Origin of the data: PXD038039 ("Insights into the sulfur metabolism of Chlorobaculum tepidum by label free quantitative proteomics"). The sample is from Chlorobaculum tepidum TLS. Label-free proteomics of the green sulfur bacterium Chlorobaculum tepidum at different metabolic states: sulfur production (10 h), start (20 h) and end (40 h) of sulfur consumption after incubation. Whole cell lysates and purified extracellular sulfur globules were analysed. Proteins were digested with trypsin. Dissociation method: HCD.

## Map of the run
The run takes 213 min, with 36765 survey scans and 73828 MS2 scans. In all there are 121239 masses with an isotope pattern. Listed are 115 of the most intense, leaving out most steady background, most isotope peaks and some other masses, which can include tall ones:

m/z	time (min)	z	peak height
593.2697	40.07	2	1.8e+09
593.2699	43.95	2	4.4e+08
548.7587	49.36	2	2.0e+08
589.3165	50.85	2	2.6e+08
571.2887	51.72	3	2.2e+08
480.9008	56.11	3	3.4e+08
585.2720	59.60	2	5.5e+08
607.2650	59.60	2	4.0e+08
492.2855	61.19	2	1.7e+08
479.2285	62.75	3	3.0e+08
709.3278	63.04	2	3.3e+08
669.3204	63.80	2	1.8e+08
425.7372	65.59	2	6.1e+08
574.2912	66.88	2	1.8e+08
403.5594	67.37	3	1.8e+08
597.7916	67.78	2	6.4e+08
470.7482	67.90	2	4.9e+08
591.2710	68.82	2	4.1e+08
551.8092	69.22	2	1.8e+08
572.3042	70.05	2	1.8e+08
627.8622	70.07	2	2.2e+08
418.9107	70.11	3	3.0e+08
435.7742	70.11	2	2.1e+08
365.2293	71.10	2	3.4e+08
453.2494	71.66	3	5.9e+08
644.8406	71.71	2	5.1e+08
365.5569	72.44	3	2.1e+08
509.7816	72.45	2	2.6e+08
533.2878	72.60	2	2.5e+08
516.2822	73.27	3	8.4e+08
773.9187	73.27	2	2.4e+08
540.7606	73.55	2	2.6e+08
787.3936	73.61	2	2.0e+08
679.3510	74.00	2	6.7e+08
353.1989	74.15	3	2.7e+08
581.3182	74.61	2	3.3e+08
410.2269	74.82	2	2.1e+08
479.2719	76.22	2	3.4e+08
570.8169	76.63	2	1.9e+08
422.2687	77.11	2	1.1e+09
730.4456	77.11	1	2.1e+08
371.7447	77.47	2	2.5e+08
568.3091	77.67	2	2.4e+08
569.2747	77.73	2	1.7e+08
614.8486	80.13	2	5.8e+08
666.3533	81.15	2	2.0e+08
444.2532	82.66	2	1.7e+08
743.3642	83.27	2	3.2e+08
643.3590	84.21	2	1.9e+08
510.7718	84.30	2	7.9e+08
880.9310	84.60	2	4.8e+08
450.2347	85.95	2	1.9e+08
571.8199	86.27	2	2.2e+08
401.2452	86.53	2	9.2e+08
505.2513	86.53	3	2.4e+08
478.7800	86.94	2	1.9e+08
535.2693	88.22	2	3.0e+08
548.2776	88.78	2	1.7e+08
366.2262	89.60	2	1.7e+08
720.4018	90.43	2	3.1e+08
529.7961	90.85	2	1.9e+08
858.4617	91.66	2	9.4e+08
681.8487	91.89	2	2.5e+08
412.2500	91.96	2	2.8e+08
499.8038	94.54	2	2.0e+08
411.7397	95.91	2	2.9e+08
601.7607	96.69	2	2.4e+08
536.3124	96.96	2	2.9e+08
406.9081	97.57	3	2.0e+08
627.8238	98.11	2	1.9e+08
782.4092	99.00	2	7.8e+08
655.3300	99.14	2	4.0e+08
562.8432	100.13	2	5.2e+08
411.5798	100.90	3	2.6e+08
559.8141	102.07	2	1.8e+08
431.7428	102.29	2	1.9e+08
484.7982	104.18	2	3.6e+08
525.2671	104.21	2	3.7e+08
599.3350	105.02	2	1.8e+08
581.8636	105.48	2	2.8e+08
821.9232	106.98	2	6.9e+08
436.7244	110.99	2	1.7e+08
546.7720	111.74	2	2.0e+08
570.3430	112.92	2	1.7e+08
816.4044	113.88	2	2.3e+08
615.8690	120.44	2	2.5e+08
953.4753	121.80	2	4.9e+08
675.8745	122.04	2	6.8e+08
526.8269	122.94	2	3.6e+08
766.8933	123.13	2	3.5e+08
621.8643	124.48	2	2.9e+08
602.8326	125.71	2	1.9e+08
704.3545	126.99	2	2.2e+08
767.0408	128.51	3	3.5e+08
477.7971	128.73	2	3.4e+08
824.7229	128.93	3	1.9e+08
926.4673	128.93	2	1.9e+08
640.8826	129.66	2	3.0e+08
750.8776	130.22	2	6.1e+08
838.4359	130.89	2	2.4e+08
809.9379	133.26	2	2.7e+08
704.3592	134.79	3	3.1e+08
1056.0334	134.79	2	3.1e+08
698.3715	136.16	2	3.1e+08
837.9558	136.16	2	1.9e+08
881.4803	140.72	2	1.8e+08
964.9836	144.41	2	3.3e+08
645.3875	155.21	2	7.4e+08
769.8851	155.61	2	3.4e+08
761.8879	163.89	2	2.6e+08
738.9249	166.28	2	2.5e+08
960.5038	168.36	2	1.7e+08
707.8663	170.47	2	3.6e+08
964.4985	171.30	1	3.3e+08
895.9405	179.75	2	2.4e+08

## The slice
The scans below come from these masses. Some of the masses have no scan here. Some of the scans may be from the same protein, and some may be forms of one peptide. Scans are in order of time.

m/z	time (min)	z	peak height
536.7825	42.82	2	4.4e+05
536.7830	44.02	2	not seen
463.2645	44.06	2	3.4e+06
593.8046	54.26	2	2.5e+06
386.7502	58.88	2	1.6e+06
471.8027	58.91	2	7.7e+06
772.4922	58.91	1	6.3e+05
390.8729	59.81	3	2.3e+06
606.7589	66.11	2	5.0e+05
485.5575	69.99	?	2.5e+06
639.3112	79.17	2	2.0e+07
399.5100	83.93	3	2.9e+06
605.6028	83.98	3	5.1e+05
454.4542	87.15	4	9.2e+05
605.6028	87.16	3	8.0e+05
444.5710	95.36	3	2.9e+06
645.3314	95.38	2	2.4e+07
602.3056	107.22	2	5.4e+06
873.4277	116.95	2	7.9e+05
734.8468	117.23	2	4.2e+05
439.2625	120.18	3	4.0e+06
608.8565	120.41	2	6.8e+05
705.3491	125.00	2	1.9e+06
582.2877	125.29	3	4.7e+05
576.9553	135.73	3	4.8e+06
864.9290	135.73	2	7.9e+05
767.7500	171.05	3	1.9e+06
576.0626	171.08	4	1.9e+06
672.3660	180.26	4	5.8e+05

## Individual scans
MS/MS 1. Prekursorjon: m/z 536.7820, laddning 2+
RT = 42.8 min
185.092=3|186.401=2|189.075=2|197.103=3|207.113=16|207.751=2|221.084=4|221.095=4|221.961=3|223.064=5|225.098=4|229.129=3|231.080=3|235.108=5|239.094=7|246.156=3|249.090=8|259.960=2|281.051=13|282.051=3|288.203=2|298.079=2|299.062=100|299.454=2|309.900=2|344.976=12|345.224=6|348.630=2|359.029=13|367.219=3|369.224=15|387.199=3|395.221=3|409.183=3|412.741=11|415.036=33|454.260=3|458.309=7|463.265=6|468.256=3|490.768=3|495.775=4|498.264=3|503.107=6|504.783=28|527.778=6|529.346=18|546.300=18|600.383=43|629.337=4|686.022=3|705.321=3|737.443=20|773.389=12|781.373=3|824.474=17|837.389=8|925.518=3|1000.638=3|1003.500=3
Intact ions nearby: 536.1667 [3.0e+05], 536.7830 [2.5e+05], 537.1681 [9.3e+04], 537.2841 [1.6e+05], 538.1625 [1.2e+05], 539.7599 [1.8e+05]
Peak annotations: y2 (246.16), y3 (345.22), y4 (458.31), y5 (529.35), y6 (600.38), y7 (737.44), y7²⁺ (369.22), y8 (824.47), y8²⁺ (412.74), y9 (925.52), y9²⁺ (463.27), b2 (249.09), y2-NH3 (229.13), y9-H2O²⁺ (454.26), b2-CH4SO (185.09), b2-H2O (231.08), b4-CH4SO (409.18), a2 (221.10), precursor-CH4SO²⁺ (504.78), precursor-H2O²⁺ (527.78)
Plausible peptides: {"M[Oxidation]TSHAALVAR": 0.99}

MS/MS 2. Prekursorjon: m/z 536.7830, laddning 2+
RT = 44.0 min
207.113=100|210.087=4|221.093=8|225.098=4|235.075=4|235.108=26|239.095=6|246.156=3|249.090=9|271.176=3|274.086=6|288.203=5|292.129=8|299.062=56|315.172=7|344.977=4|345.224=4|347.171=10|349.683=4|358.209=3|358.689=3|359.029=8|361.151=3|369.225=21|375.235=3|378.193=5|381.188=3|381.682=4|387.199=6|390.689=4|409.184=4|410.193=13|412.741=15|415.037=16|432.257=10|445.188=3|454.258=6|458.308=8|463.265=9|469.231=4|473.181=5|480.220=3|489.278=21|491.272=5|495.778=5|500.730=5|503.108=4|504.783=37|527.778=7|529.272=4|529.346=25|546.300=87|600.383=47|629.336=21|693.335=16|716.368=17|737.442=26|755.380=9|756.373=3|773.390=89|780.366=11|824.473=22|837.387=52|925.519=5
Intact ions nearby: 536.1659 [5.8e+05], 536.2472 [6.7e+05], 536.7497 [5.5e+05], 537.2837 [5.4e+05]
The same precursor as scan 1. Shared peaks include scan 1's y5, y6, y7, y7²⁺, y8, y8²⁺, y9 and y9²⁺.
Peak annotations: y2 (246.16), y3 (345.22), y4 (458.31), y5 (529.35), y6 (600.38), y7 (737.44), y7²⁺ (369.23), y8 (824.47), y8²⁺ (412.74), y9 (925.52), y9²⁺ (463.27), b2 (249.09), b4 (473.18), y9-H2O²⁺ (454.26), b4-CH4SO (409.18), b5-CH4SO (480.22), a2 (221.09), a4 (445.19), precursor-CH4SO²⁺ (504.78), precursor-H2O²⁺ (527.78)
Plausible peptides: {"M[Oxidation]TSHAALVAR": 0.99}

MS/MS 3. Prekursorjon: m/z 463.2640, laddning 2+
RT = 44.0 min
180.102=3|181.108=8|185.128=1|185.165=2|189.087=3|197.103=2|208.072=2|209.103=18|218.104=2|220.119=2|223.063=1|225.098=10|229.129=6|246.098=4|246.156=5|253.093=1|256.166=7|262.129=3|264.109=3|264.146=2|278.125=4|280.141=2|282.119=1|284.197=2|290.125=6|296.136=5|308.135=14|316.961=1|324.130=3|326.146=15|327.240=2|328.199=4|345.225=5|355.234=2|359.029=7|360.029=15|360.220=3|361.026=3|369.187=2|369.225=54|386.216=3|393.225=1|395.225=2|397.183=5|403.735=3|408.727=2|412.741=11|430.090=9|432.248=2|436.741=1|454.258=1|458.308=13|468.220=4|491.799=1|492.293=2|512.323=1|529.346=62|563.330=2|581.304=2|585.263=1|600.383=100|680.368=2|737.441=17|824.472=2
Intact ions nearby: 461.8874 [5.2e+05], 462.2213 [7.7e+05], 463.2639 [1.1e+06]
Relative to scan 1, this peptide measures about 147.04 Da lighter. Shared peaks include scan 1's y3, y4, y5, y6, y7, y7²⁺, y8 and y8²⁺.
Peak annotations: y2 (246.16), y3 (345.23), y4 (458.31), y5 (529.35), y6 (600.38), y7 (737.44), y7²⁺ (369.23), y8 (824.47), y8²⁺ (412.74), b2 (189.09), b3 (326.15), b4 (397.18), b5 (468.22), b6 (581.30), b7 (680.37), y2-NH3 (229.13), y3-NH3 (328.20), y5-NH3 (512.32), y8-H2O²⁺ (403.74), b3-H2O (308.14), a4 (369.19), precursor-H2O²⁺ (454.26), internal-HA-CO (181.11), internal-AL (185.13), internal-SH-CO (197.10), internal-HA (209.10), internal-SH (225.10), internal-AAL (256.17), internal-SHA-H2O (278.13), internal-HAA (280.14), internal-ALV (284.20), internal-SHA (296.14), internal-AALV (355.23), internal-HAAL (393.23)
Plausible peptides: {"TSHAALVAR": 0.99}

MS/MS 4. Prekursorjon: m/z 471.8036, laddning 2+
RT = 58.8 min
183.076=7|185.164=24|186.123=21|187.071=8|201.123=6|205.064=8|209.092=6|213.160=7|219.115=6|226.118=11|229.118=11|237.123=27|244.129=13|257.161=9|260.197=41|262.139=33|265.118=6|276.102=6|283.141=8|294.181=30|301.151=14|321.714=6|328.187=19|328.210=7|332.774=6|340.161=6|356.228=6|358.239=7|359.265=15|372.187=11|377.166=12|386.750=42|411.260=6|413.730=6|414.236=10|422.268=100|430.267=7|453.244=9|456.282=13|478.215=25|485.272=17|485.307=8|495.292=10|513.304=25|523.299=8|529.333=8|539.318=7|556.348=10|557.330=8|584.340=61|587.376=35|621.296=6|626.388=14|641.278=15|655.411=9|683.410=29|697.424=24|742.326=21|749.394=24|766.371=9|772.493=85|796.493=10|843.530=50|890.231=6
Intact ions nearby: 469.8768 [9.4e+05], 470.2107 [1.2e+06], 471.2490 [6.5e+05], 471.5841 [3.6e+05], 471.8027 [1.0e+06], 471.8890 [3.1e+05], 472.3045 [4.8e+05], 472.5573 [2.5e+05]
Peak annotations: y2 (260.20), y3 (359.27), y5 (587.38), y6²⁺ (358.24), y7 (772.49), y7²⁺ (386.75), y8 (843.53), y8²⁺ (422.27), b4 (356.23), b6 (584.34), b7 (683.41), b8 (796.49), b5-H2O (453.24), a6 (556.35), a7 (655.41), internal-IV-CO (185.16), internal-GK (186.12), internal-DI-CO (201.12), internal-IV (213.16), internal-DI (229.12), internal-KD (244.13), internal-AGK (257.16), internal-GKD (301.15), internal-DIV (328.19), internal-AGKD (372.19), internal-GKDI (414.24), internal-KDIV (456.28)
Plausible peptides: {"VAGKDIVIK": 0.99}

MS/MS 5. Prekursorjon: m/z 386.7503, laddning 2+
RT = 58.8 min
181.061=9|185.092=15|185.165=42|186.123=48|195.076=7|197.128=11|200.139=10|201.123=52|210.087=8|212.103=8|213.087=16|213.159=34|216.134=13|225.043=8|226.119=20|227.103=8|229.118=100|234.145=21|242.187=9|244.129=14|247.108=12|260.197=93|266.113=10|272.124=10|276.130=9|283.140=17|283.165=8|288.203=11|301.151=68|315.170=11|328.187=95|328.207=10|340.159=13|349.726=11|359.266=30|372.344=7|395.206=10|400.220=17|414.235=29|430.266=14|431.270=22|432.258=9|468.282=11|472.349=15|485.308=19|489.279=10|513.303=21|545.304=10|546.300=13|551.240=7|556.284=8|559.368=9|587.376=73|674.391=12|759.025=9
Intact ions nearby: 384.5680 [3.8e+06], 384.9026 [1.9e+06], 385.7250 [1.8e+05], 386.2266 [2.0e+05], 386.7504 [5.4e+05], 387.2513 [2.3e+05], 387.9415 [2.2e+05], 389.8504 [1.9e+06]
Against scan 4, this peptide measures about 170.11 Da lighter. The two peak together, so the shorter may have broken off the longer in the ion source. Recurring here: that scan's y2, y3 and y5. Moved by the same mass: scan 4's b4 to 186.12 (b2 here), b6 to 414.24 (b4 here), b7 to 513.30 (b5 here).
Peak annotations: y2 (260.20), y3 (359.27), y4 (472.35), y5 (587.38), b2 (186.12), b3 (301.15), b4 (414.24), b5 (513.30), y2-H2O (242.19), y6-NH3²⁺ (349.73), b3-H2O (283.14), a5 (485.31), internal-DIV (328.19)
Plausible peptides: {"GKDIVIK": 0.90}

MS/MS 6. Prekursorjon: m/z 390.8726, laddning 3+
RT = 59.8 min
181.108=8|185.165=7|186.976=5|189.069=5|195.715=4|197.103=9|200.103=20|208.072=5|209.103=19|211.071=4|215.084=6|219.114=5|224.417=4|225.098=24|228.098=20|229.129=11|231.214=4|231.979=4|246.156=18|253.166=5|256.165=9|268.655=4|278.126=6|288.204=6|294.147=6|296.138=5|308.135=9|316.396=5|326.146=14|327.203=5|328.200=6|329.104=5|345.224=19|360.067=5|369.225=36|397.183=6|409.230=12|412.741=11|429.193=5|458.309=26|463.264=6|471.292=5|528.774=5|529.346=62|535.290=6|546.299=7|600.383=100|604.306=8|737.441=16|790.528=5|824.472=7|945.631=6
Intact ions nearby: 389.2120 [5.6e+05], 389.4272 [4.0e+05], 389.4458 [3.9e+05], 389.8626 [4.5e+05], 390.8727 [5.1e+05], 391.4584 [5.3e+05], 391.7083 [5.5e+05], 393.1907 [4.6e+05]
Compared with scan 3, this peptide measures about 245.08 Da heavier. Recurring here: that scan's y3, y4, y5, y6, y7, y7²⁺, y8 and y8²⁺.
Peak annotations: y2 (246.16), y3 (345.22), y4 (458.31), y5 (529.35), y6 (600.38), y7 (737.44), y7²⁺ (369.23), y8 (824.47), y8²⁺ (412.74), y9²⁺ (463.26), y2-NH3 (229.13), y3-NH3 (328.20), internal-HA-CO (181.11), internal-GM (189.07), internal-SH-CO (197.10), internal-HA (209.10), internal-SH (225.10), internal-AAL (256.17), internal-SHA-H2O (278.13), internal-SHA (296.14), internal-TSH-H2O (308.14), internal-TSH (326.15), internal-TSHA (397.18)
Plausible peptides: {"GGMTSHAALVAR": 0.99}

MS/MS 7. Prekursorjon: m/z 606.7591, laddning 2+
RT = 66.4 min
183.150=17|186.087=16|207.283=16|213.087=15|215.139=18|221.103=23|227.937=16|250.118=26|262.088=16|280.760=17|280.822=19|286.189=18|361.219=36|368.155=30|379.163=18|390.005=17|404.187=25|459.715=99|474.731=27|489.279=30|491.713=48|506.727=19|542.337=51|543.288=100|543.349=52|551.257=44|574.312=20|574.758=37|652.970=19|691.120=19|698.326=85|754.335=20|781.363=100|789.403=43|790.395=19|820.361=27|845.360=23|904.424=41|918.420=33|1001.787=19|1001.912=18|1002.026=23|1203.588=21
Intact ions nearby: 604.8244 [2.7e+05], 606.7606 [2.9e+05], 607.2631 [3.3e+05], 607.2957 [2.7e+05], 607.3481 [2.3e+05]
Peak annotations: y4 (404.19), y5 (551.26), y6 (698.33), y7 (845.36), y8²⁺ (491.71), b3 (368.16), y7-CH4SO (781.36), y8-CH4SO (918.42), y8-CH4SO²⁺ (459.72), b2-H2O (213.09), precursor-CH4SO²⁺ (574.76)
Plausible peptides: {"TEHM[Oxidation]FFGGDR": 0.99}

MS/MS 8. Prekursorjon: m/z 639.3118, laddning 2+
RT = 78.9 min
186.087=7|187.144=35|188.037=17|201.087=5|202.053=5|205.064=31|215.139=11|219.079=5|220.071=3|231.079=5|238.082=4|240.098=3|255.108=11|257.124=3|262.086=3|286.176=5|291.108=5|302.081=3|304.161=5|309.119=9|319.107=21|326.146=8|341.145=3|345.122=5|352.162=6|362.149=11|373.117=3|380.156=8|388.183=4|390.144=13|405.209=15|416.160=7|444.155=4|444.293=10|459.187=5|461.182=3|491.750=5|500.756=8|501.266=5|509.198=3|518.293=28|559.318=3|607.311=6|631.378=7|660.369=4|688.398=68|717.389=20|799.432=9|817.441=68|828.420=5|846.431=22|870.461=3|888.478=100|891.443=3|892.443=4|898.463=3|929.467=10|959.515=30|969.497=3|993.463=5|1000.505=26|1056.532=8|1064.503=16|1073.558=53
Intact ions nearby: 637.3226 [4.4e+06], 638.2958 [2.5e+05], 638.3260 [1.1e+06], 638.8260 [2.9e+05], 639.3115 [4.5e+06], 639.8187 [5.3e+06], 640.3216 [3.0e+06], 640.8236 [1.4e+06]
Peak annotations: y2 (304.16), y3 (405.21), y4 (518.29), y5 (631.38), y6 (688.40), y7 (817.44), y8 (888.48), y9 (959.52), y10 (1073.56), b2 (205.06), b3 (319.11), b4 (390.14), b5 (461.18), y3-NH3 (388.18), y4-NH3 (501.27), y7-H2O (799.43), y8-H2O (870.46), y10-NH3 (1056.53), b3-CH4SO (255.11), b3-NH3 (302.08), b4-CH4SO (326.15), b4-NH3 (373.12), b5-NH3 (444.16), a3 (291.11), a4 (362.15), precursor-CH4SO²⁺ (607.31), internal-NA (186.09), internal-AE (201.09), internal-NAA (257.12), internal-M[Oxidation]N (262.09)
Plausible peptides: {"GM[Oxidation]NAAEGILTER": 0.99}
Probably mixed in: TIAM[Oxidation]EGTDGLVR [z=2] - b2 (215.14), b3 (286.18), y4 (444.29), y5 (559.32), y6 (660.37), y7 (717.39), y8 (846.43), y9 (993.46), y10 (1064.50)

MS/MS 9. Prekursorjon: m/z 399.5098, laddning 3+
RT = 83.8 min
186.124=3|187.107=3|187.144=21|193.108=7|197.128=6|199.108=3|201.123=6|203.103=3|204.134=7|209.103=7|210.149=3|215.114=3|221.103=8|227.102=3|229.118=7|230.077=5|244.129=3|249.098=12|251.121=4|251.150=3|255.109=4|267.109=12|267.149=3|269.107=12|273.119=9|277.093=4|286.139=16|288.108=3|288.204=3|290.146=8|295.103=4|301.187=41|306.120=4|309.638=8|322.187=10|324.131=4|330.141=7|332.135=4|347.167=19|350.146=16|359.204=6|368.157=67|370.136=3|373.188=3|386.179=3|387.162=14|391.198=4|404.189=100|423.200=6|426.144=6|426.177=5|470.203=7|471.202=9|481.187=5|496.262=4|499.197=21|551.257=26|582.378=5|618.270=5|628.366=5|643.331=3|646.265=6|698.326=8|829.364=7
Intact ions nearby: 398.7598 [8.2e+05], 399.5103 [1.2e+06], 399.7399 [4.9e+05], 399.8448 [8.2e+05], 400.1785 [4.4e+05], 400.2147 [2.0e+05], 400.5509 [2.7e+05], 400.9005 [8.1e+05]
Against scan 7, the neutral mass is about 16.00 Da lighter. The peaks in common include that scan's b3, y4, y5 and y6. Moved by the same mass: scan 7's y7 to 829.36.
Peak annotations: y2 (290.15), y3 (347.17), y4 (404.19), y5 (551.26), y6 (698.33), y7 (829.36), b3 (368.16), b4 (499.20), b5 (646.27), y2-NH3 (273.12), y3-NH3 (330.14), y4-H2O (386.18), y4-NH3 (387.16), b3-H2O (350.15), b4-H2O (481.19), a2 (203.10), a4 (471.20), a5 (618.27), internal-GGD (230.08), internal-EH-H2O (249.10), internal-EH (267.11), internal-HM (269.11)
Plausible peptides: {"TEHMFFGGDR": 0.99}

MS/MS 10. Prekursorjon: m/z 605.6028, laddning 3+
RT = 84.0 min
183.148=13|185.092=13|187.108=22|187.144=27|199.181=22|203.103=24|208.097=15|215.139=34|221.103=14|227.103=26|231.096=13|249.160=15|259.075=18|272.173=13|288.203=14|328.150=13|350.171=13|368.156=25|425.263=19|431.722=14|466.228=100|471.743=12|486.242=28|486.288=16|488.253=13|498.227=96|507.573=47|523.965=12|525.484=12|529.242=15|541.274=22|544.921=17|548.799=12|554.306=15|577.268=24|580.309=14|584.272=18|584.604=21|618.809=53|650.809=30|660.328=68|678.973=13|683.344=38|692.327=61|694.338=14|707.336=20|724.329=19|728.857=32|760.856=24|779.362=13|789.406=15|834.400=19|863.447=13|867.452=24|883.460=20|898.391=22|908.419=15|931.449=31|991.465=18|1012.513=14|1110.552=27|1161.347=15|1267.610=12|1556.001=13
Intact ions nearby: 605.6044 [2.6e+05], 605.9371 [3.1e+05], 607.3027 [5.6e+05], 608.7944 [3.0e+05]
Peak annotations: y10²⁺ (577.27), y11²⁺ (650.81), y12²⁺ (724.33), b2 (231.10), b3 (368.16), y8-H2O (931.45), y8-H2O²⁺ (466.23), y11-CH4SO²⁺ (618.81), y12-CH4SO²⁺ (692.33), a2 (203.10), precursor-CH4SO³⁺ (584.27), precursor-CH4SO³⁺ M+1 (584.60)
Plausible peptides: {"TEHM[Oxidation]FFGGDRIDAM[Oxidation]R": 0.90}

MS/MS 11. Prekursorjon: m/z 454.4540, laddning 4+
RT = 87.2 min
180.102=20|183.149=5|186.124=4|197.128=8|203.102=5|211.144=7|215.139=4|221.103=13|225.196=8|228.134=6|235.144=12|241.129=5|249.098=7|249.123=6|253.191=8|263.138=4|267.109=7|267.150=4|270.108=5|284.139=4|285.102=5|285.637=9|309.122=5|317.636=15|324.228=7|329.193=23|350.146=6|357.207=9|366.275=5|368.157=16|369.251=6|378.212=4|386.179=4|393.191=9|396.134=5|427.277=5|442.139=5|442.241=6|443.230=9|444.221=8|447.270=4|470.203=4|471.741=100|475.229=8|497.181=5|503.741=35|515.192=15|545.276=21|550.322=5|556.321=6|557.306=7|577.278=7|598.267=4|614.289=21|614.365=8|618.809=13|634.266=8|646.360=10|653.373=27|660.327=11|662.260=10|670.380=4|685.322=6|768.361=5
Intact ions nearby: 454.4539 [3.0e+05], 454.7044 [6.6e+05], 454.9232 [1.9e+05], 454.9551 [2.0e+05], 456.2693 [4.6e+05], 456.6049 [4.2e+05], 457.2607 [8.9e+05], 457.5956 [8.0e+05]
Peak annotations: y3 (393.19), y8²⁺ (475.23), y9²⁺ (503.74), y10²⁺ (577.28), b3 (368.16), b4 (515.19), b5 (662.26), y3-CH4SO (329.19), y4-CH4SO (444.22), y5-CH4SO (557.31), y8-CH4SO²⁺ (443.23), y9-CH4SO²⁺ (471.74), y10-CH4SO²⁺ (545.28), b3-H2O (350.15), b4-H2O (497.18), b4-H2O²⁺ (249.10), b5-CH4SO (598.27), a2 (203.10), a5 (634.27)
Plausible peptides: {"TEHM[Oxidation]FFGGDRIDAM[Oxidation]R": 0.90}

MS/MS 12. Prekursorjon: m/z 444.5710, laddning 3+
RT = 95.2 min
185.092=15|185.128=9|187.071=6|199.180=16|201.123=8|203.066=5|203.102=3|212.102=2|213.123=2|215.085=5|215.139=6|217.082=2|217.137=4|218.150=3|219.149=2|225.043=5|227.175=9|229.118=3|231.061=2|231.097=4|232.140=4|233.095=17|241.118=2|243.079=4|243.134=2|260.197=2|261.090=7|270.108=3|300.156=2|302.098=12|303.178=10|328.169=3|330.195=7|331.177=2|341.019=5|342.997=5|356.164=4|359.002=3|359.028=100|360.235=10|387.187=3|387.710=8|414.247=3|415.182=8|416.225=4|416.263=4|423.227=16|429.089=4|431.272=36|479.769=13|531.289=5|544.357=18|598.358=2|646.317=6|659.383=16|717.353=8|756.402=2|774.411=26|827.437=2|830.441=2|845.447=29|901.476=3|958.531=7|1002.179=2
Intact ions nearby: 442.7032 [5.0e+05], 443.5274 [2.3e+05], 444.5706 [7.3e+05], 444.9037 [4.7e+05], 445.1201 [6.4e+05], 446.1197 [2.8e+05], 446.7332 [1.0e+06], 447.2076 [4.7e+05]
Peak annotations: y3 (360.24), y4 (431.27), y5 (544.36), y6 (659.38), y6²⁺ (330.20), y7 (774.41), y7²⁺ (387.71), y8 (845.45), y8²⁺ (423.23), y9 (958.53), y9²⁺ (479.77), b2 (261.09), y4-NH3 (414.25), y7-H2O (756.40), y8-H2O (827.44), b2-H2O (243.08), b3-H2O (356.16), a2 (233.10), internal-LA (185.13), internal-AD (187.07), internal-IL-CO (199.18), internal-DI-CO (201.12), internal-DD-CO (203.07), internal-IL (227.18), internal-DI (229.12), internal-DD (231.06), internal-LAD (300.16), internal-ADD (302.10), internal-LADD (415.18)
Plausible peptides: {"EMILADDIAGRK": 0.99}

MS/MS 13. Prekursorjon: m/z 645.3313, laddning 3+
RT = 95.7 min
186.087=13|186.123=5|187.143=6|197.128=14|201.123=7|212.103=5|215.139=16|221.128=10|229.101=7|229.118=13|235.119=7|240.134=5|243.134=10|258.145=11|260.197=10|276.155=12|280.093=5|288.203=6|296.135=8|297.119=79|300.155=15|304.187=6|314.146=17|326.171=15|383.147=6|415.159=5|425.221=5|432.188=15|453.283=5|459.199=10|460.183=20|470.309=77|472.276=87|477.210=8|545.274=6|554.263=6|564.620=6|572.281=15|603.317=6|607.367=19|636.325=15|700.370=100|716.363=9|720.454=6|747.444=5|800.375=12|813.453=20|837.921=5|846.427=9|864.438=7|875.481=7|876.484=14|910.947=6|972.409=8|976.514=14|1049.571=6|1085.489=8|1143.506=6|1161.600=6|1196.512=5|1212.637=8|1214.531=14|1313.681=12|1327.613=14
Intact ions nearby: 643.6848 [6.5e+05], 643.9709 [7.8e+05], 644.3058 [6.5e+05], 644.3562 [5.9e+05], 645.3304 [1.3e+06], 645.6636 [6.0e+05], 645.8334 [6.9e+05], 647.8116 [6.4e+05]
Peak annotations: y16²⁺ (910.95), b2 (229.12), b3 (300.16), b7²⁺ (432.19), b9²⁺ (545.27), b10-NH3²⁺ (572.28), a2 (201.12)
Plausible peptides: {"IDAMREM[Oxidation]ILADDIAGRK": 0.20, "IDAM[Oxidation]REMILADDIAGRK": 0.05, "another sequence or form": 0.75}
Positional isomers that this scan does not fully resolve.
Probably mixed in: QGQYIPMPVEK [z=2] - b2 (186.09), y2 (276.16), b3 (314.15), y4 (472.28), b4 (477.21), y5 (603.32), y6 (700.37), y7 (813.45), y8 (976.51), y10 (1161.60)

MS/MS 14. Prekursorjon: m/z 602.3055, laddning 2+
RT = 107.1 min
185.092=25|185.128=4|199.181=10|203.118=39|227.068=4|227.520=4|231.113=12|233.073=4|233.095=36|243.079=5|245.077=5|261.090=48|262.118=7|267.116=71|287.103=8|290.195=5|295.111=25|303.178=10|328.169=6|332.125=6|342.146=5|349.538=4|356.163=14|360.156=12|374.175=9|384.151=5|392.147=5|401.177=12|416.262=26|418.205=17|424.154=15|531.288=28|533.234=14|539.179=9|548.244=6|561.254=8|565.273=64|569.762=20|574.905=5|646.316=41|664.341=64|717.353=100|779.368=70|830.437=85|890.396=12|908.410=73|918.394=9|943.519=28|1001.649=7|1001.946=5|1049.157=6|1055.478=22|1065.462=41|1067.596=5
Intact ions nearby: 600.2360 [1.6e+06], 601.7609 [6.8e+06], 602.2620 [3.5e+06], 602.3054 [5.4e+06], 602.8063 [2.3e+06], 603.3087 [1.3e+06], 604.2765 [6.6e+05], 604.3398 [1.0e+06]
Against scan 12, this peptide measures about 128.09 Da lighter. Shared peaks include that scan's b2. Shifted by that mass: scan 12's y4 to 303.18 (y3 here), y5 to 416.26 (y4 here), y6 to 531.29 (y5 here), y7 to 646.32 (y6 here), y8 to 717.35 (y7 here).
Peak annotations: y3 (303.18), y4 (416.26), y5 (531.29), y6 (646.32), y7 (717.35), y8 (830.44), y9 (943.52), b2 (261.09), b3 (374.18), b2-H2O (243.08), b3-H2O (356.16), a2 (233.10)
Plausible peptides: {"EMILADDIAGR": 0.99}
Probably mixed in: M[Oxidation]FEDVFNER [z=2] - b2 (295.11), y3 (418.21), b3 (424.15), b4 (539.18), y4 (565.27), y5 (664.34), y6 (779.37), y7 (908.41), y8 (1055.48)

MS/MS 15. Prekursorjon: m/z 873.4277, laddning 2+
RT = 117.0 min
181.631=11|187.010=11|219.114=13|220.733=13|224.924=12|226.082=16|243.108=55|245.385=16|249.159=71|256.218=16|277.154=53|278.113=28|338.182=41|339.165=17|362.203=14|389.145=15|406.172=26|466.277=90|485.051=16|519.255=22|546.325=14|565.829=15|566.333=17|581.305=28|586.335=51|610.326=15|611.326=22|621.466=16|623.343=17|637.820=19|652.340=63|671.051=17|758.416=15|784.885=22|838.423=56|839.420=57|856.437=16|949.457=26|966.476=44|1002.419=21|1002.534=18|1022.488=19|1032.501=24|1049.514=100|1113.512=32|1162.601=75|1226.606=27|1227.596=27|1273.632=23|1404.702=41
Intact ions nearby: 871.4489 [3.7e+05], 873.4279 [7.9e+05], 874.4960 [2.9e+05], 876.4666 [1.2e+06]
Peak annotations: y2 (338.18), y3 (466.28), y4 (581.31), y5 (652.34), y6 (838.42), y7 (966.48), y8 (1113.51), y9 (1226.61), b2 (277.15), b4 (519.26), y7-NH3 (949.46), y8-CH4SO (1049.51), y9-CH4SO (1162.60), y11-CH4SO (1404.70), a2 (249.16), internal-YNQ (406.17), y6 M+1 (839.42)
Plausible peptides: {"IYNQLM[Oxidation]QWADKYR via the M+1 peak": 0.99}

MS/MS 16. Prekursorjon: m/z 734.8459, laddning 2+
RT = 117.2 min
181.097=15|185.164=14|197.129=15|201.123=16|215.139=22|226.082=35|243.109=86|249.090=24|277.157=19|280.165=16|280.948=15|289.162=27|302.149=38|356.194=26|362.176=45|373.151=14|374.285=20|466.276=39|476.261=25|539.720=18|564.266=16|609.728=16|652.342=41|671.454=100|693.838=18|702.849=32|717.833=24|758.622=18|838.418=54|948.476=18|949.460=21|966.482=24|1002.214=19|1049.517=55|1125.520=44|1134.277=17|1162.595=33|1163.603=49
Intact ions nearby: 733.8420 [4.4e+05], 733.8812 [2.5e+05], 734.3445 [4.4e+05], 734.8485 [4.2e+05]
Peak annotations: y3 (466.28), y5 (652.34), y6 (838.42), y7 (966.48), b2 (243.11), b3 (356.19), y7-H2O (948.48), y7-NH3 (949.46), y8-CH4SO (1049.52), y9-CH4SO (1162.60), b2-NH3 (226.08), internal-WAD (373.15)
Plausible peptides: {"NQLM[Oxidation]QWADKYR": 0.90}

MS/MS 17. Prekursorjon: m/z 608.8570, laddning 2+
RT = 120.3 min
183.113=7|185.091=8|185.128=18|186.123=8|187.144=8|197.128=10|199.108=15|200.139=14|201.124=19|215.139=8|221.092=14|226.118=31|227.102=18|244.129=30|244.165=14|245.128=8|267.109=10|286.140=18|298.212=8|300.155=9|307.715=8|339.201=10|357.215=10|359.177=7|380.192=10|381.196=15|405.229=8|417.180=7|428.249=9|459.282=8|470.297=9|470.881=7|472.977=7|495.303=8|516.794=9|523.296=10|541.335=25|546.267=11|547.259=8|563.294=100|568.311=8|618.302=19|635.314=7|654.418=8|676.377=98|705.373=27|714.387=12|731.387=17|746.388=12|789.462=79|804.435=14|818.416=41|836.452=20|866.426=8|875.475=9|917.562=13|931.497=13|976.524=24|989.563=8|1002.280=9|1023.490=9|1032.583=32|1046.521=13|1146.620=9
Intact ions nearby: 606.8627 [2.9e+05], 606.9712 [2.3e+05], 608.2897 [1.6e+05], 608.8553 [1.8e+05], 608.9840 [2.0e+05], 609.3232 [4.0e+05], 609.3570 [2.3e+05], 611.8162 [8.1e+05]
Peak annotations: y4 (563.29), y5 (676.38), y6 (789.46), y7 (917.56), y7²⁺ (459.28), y8 (1032.58), y8²⁺ (516.79), b2 (185.13), b3 (300.16), b4 (428.25), b5 (541.34), b6 (654.42), y4-NH3 (546.27), internal-LDK (357.22), internal-LDKL (470.30)
Plausible peptides: {"ALDKLLPYQR": 0.99}

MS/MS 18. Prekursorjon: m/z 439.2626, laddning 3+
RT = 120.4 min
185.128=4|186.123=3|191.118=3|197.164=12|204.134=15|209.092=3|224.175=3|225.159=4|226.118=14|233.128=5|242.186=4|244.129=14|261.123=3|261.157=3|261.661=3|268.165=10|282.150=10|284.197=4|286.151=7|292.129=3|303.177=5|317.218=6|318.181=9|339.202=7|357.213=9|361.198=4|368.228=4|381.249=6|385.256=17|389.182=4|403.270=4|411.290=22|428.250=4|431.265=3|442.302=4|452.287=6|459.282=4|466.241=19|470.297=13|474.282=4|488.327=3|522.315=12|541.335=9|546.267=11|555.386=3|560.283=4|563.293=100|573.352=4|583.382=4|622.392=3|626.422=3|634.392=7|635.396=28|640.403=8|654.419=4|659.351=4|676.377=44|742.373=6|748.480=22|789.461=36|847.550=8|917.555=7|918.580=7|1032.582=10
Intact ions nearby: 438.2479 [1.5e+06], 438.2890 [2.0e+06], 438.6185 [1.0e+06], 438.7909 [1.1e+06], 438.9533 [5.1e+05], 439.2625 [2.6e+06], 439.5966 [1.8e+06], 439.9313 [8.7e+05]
Compared with scan 17, this peptide measures about 99.07 Da heavier. Shared peaks include scan 17's y4, y5, y6, y7, y7²⁺ and y8. Shifted by that mass: scan 17's b2 to 284.20 (b3 here), b5 to 640.40 (b6 here).
Peak annotations: y2 (303.18), y3 (466.24), y4 (563.29), y4²⁺ (282.15), y5 (676.38), y6 (789.46), y7 (917.56), y7²⁺ (459.28), y8 (1032.58), b3 (284.20), b6 (640.40), y2-NH3 (286.15), y4-NH3 (546.27), y5-NH3 (659.35), b6-H2O (622.39), internal-AL (185.13), internal-PY-CO (233.13), internal-KL (242.19), internal-DK (244.13), internal-PY (261.12), internal-YQ (292.13), internal-LDK (357.21), internal-PYQ (389.18), internal-ALDK (428.25), internal-LDKL (470.30)
Plausible peptides: {"VALDKLLPYQR": 0.99}

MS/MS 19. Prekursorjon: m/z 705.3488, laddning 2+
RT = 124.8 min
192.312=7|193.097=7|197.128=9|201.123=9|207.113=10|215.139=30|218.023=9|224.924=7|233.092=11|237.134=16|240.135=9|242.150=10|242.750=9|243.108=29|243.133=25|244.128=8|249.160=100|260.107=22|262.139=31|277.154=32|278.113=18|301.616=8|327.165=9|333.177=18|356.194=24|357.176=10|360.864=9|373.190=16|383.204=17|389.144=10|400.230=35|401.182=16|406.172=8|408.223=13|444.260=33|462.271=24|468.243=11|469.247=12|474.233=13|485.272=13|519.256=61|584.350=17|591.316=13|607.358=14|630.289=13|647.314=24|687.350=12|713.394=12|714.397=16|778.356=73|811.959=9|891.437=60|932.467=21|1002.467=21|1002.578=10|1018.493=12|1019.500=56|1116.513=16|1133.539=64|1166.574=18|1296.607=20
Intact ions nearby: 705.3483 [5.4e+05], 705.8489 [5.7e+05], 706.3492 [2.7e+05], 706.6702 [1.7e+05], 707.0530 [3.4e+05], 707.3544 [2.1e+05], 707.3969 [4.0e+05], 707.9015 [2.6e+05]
Peak annotations: y2 (262.14), y3 (333.18), y5 (647.31), y6 (778.36), y8 (1019.50), y9 (1133.54), y10 (1296.61), b2 (277.15), b4 (519.26), b7 (891.44), y2-H2O (244.13), y5-NH3 (630.29), y8-NH3 (1002.47), y9-NH3 (1116.51), b3-H2O (373.19), a2 (249.16), internal-QL (242.15), internal-NQ (243.11), internal-MQ (260.11), internal-YN (278.11), internal-NQL (356.19), internal-YNQ (406.17)
Plausible peptides: {"IYNQLMQWADK": 0.99}
Probably mixed in: ELFSSMEAIPGAR [z=2] - b2 (243.13), y4 (400.23), y6 (584.35), y7 (713.39), y10 (1018.49)

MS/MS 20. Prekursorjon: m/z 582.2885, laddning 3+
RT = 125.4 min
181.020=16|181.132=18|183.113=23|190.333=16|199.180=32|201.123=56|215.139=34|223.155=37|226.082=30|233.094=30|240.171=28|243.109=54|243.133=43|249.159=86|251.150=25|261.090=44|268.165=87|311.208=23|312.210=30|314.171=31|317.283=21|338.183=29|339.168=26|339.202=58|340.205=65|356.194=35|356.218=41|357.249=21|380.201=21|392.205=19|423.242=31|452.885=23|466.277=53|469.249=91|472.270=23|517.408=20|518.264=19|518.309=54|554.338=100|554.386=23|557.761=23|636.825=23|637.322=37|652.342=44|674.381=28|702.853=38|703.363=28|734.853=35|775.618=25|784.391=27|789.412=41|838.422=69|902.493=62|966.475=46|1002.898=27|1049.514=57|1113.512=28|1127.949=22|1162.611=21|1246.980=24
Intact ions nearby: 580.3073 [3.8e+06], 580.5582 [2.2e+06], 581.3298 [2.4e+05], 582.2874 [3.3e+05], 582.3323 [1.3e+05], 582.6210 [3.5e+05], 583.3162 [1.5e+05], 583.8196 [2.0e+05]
Relative to scan 16, the neutral mass is about 276.17 Da heavier. The peaks in common include scan 16's y3, y5, y6 and y7.
Peak annotations: y2 (338.18), y3 (466.28), y5 (652.34), y6 (838.42), y7 (966.48), y8 (1113.51), y11²⁺ (734.85), y8-CH4SO (1049.51), y11-CH4SO²⁺ (702.85), a2 (249.16)
Plausible peptides: {"IYNQLM[Oxidation]QWADKYR": 0.99}

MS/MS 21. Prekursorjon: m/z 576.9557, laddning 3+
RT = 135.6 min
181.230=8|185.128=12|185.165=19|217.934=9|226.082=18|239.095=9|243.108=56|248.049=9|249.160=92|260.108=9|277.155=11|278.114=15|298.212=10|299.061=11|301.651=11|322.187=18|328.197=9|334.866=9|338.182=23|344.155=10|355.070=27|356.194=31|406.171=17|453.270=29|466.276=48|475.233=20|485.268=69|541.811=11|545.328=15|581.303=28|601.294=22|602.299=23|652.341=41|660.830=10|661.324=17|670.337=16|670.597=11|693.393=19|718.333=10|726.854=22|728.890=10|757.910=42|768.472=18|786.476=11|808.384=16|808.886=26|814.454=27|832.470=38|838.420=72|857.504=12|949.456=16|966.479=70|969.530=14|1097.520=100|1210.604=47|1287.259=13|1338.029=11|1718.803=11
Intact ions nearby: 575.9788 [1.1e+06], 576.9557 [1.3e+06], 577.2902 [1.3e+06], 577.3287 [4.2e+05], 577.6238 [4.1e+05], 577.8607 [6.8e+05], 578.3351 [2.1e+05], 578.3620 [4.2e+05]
Against scan 20, the neutral mass is about 16.00 Da lighter. The peaks in common include scan 20's y2, y3, y5, y6 and y7. Moved by the same mass, divided by the ion's charge: that scan's y8 to 1097.52, y11²⁺ to 726.85.
Peak annotations: y2 (338.18), y3 (466.28), y4 (581.30), y5 (652.34), y6 (838.42), y7 (966.48), y8 (1097.52), y9 (1210.60), y11²⁺ (726.85), y12²⁺ (808.38), b2 (277.16), y7-NH3 (949.46), y7-NH3²⁺ (475.23), y10-H2O²⁺ (660.83), y10-NH3²⁺ (661.32), a2 (249.16), internal-NQ (243.11), internal-MQ (260.11), internal-YN (278.11), internal-NQL (356.19), internal-YNQ (406.17), y12²⁺ M+1 (808.89)
Plausible peptides: {"IYNQLMQWADKYR": 0.99}

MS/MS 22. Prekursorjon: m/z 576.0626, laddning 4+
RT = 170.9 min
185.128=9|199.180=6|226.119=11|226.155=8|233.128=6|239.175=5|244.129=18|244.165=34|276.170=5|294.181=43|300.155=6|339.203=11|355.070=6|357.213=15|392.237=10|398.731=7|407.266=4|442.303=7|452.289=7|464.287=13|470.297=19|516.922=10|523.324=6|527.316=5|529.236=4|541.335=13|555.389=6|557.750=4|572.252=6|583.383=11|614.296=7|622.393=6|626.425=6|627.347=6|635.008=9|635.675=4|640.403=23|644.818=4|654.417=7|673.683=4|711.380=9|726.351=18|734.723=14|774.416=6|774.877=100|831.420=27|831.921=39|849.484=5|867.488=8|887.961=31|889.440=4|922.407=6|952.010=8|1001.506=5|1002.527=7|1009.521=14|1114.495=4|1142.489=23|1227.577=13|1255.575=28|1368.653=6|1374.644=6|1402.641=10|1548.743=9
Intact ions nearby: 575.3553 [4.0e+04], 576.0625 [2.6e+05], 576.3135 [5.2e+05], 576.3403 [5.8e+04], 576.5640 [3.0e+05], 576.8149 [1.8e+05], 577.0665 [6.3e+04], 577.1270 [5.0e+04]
Against scan 18, this peptide measures about 985.46 Da heavier. Shared peaks include that scan's b6. Shifted by that mass, divided by the ion's charge: scan 18's y4 to 1548.74 (y12 here), y4²⁺ to 774.88 (y12²⁺ here), y7²⁺ to 952.01 (y15²⁺ here).
Peak annotations: y2 (294.18), y3 (407.27), y4 (464.29), y5 (627.35), y6 (774.42), y7 (889.44), y10²⁺ (644.82), y11²⁺ (726.35), y12 (1548.74), y12²⁺ (774.88), y12³⁺ (516.92), y13²⁺ (831.42), y14²⁺ (887.96), y15²⁺ (952.01), y15³⁺ (635.01), y16²⁺ (1009.52), y18³⁺ (734.72), b5 (527.32), b6 (640.40), y2-H2O (276.17), b6-H2O (622.39), internal-AL (185.13), internal-DK (244.13), internal-ALD (300.16), internal-LDK (357.21), internal-LDKL (470.30), y13²⁺ M+1 (831.92)
Plausible peptides: {"VALDKLLPYQRDDFYGLFK": 0.99}

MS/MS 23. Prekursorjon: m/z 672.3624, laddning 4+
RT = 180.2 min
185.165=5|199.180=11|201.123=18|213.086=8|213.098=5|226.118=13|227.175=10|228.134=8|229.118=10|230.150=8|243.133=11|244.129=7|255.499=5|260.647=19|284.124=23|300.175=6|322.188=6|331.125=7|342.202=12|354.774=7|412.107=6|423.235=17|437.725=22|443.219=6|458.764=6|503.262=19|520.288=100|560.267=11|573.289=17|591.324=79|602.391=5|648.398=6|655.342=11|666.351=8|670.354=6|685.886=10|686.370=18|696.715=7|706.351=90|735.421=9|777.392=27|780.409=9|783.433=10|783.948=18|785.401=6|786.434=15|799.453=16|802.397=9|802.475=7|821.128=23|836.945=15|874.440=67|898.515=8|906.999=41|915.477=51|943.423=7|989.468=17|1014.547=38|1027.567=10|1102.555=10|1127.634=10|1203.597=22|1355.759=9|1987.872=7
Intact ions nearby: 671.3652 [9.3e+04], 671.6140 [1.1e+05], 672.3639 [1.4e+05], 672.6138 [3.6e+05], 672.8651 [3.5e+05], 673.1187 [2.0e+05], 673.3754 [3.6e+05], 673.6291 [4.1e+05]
Peak annotations: y2 (322.19), y3 (423.24), y4 (520.29), y4²⁺ (260.65), y5 (591.32), y6 (706.35), y7 (777.39), y8 (874.44), y8²⁺ (437.73), y9 (989.47), y10 (1102.56), y11 (1203.60), y12²⁺ (666.35), y14²⁺ (780.41), y15²⁺ (836.95), b2 (230.15), b5 (560.27), b7 (786.43), b8 (915.48), b9 (1014.55), b10 (1127.63), b16²⁺ (907.00), y4-NH3 (503.26), b6-H2O (655.34), internal-IL-CO (199.18), internal-EV-CO (201.12), internal-DP (213.09), internal-IL (227.18), internal-EV (229.12), internal-EI (243.13), internal-DK (244.13), internal-DPA (284.12), internal-NSE (331.13), internal-LEV (342.20)
Plausible peptides: {"TKNSEILEVLIDKTLDPADAPTFR": 0.99}

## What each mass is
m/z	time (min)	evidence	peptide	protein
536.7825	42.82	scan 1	M[Oxidation]TSHAALVAR	ppd
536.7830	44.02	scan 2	M[Oxidation]TSHAALVAR	ppd
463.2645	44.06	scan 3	TSHAALVAR	ppd
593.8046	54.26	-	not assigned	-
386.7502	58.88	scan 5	GKDIVIK	ppd
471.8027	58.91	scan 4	VAGKDIVIK	ppd
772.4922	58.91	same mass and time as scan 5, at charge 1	GKDIVIK	ppd
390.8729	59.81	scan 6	GGMTSHAALVAR	ppd
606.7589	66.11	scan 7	TEHM[Oxidation]FFGGDR	ppd
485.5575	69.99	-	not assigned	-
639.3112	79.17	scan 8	GM[Oxidation]NAAEGILTER	ppd
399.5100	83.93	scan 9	TEHMFFGGDR	ppd
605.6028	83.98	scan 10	TEHM[Oxidation]FFGGDRIDAM[Oxidation]R	ppd
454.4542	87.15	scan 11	TEHM[Oxidation]FFGGDRIDAM[Oxidation]R	ppd
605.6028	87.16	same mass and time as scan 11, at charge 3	TEHM[Oxidation]FFGGDRIDAM[Oxidation]R	ppd
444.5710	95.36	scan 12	EMILADDIAGRK	ppd
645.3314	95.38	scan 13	IDAMREM[Oxidation]ILADDIAGRK (only a guess)	ppd, if the peptide is right
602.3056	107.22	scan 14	EMILADDIAGR	ppd
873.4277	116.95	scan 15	IYNQLM[Oxidation]QWADKYR via the M+1 peak	ppd
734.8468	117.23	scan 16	NQLM[Oxidation]QWADKYR	ppd
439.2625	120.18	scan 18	VALDKLLPYQR	ppd
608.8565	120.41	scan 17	ALDKLLPYQR	ppd
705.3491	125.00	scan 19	IYNQLMQWADK	ppd
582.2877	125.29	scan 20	IYNQLM[Oxidation]QWADKYR	ppd
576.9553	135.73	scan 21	IYNQLMQWADKYR	ppd
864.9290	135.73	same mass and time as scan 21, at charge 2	IYNQLMQWADKYR	ppd
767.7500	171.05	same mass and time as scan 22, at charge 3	VALDKLLPYQRDDFYGLFK	ppd
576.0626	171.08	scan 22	VALDKLLPYQRDDFYGLFK	ppd
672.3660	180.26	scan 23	TKNSEILEVLIDKTLDPADAPTFR	ppd

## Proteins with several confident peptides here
- Scans 1, 2, 3, 4, 5, 6, 7, 8, 9, 10, 11, 12, 14, 15, 16, 17, 18, 19, 20, 21, 22 and 23: 17 peptides of Pyruvate, phosphate dikinase (ppd, Q8KBV0). These scans cover residues 464-487, 511-519, 540-576 and 606-651 of its 915 residues. Scan 13 may belong here too.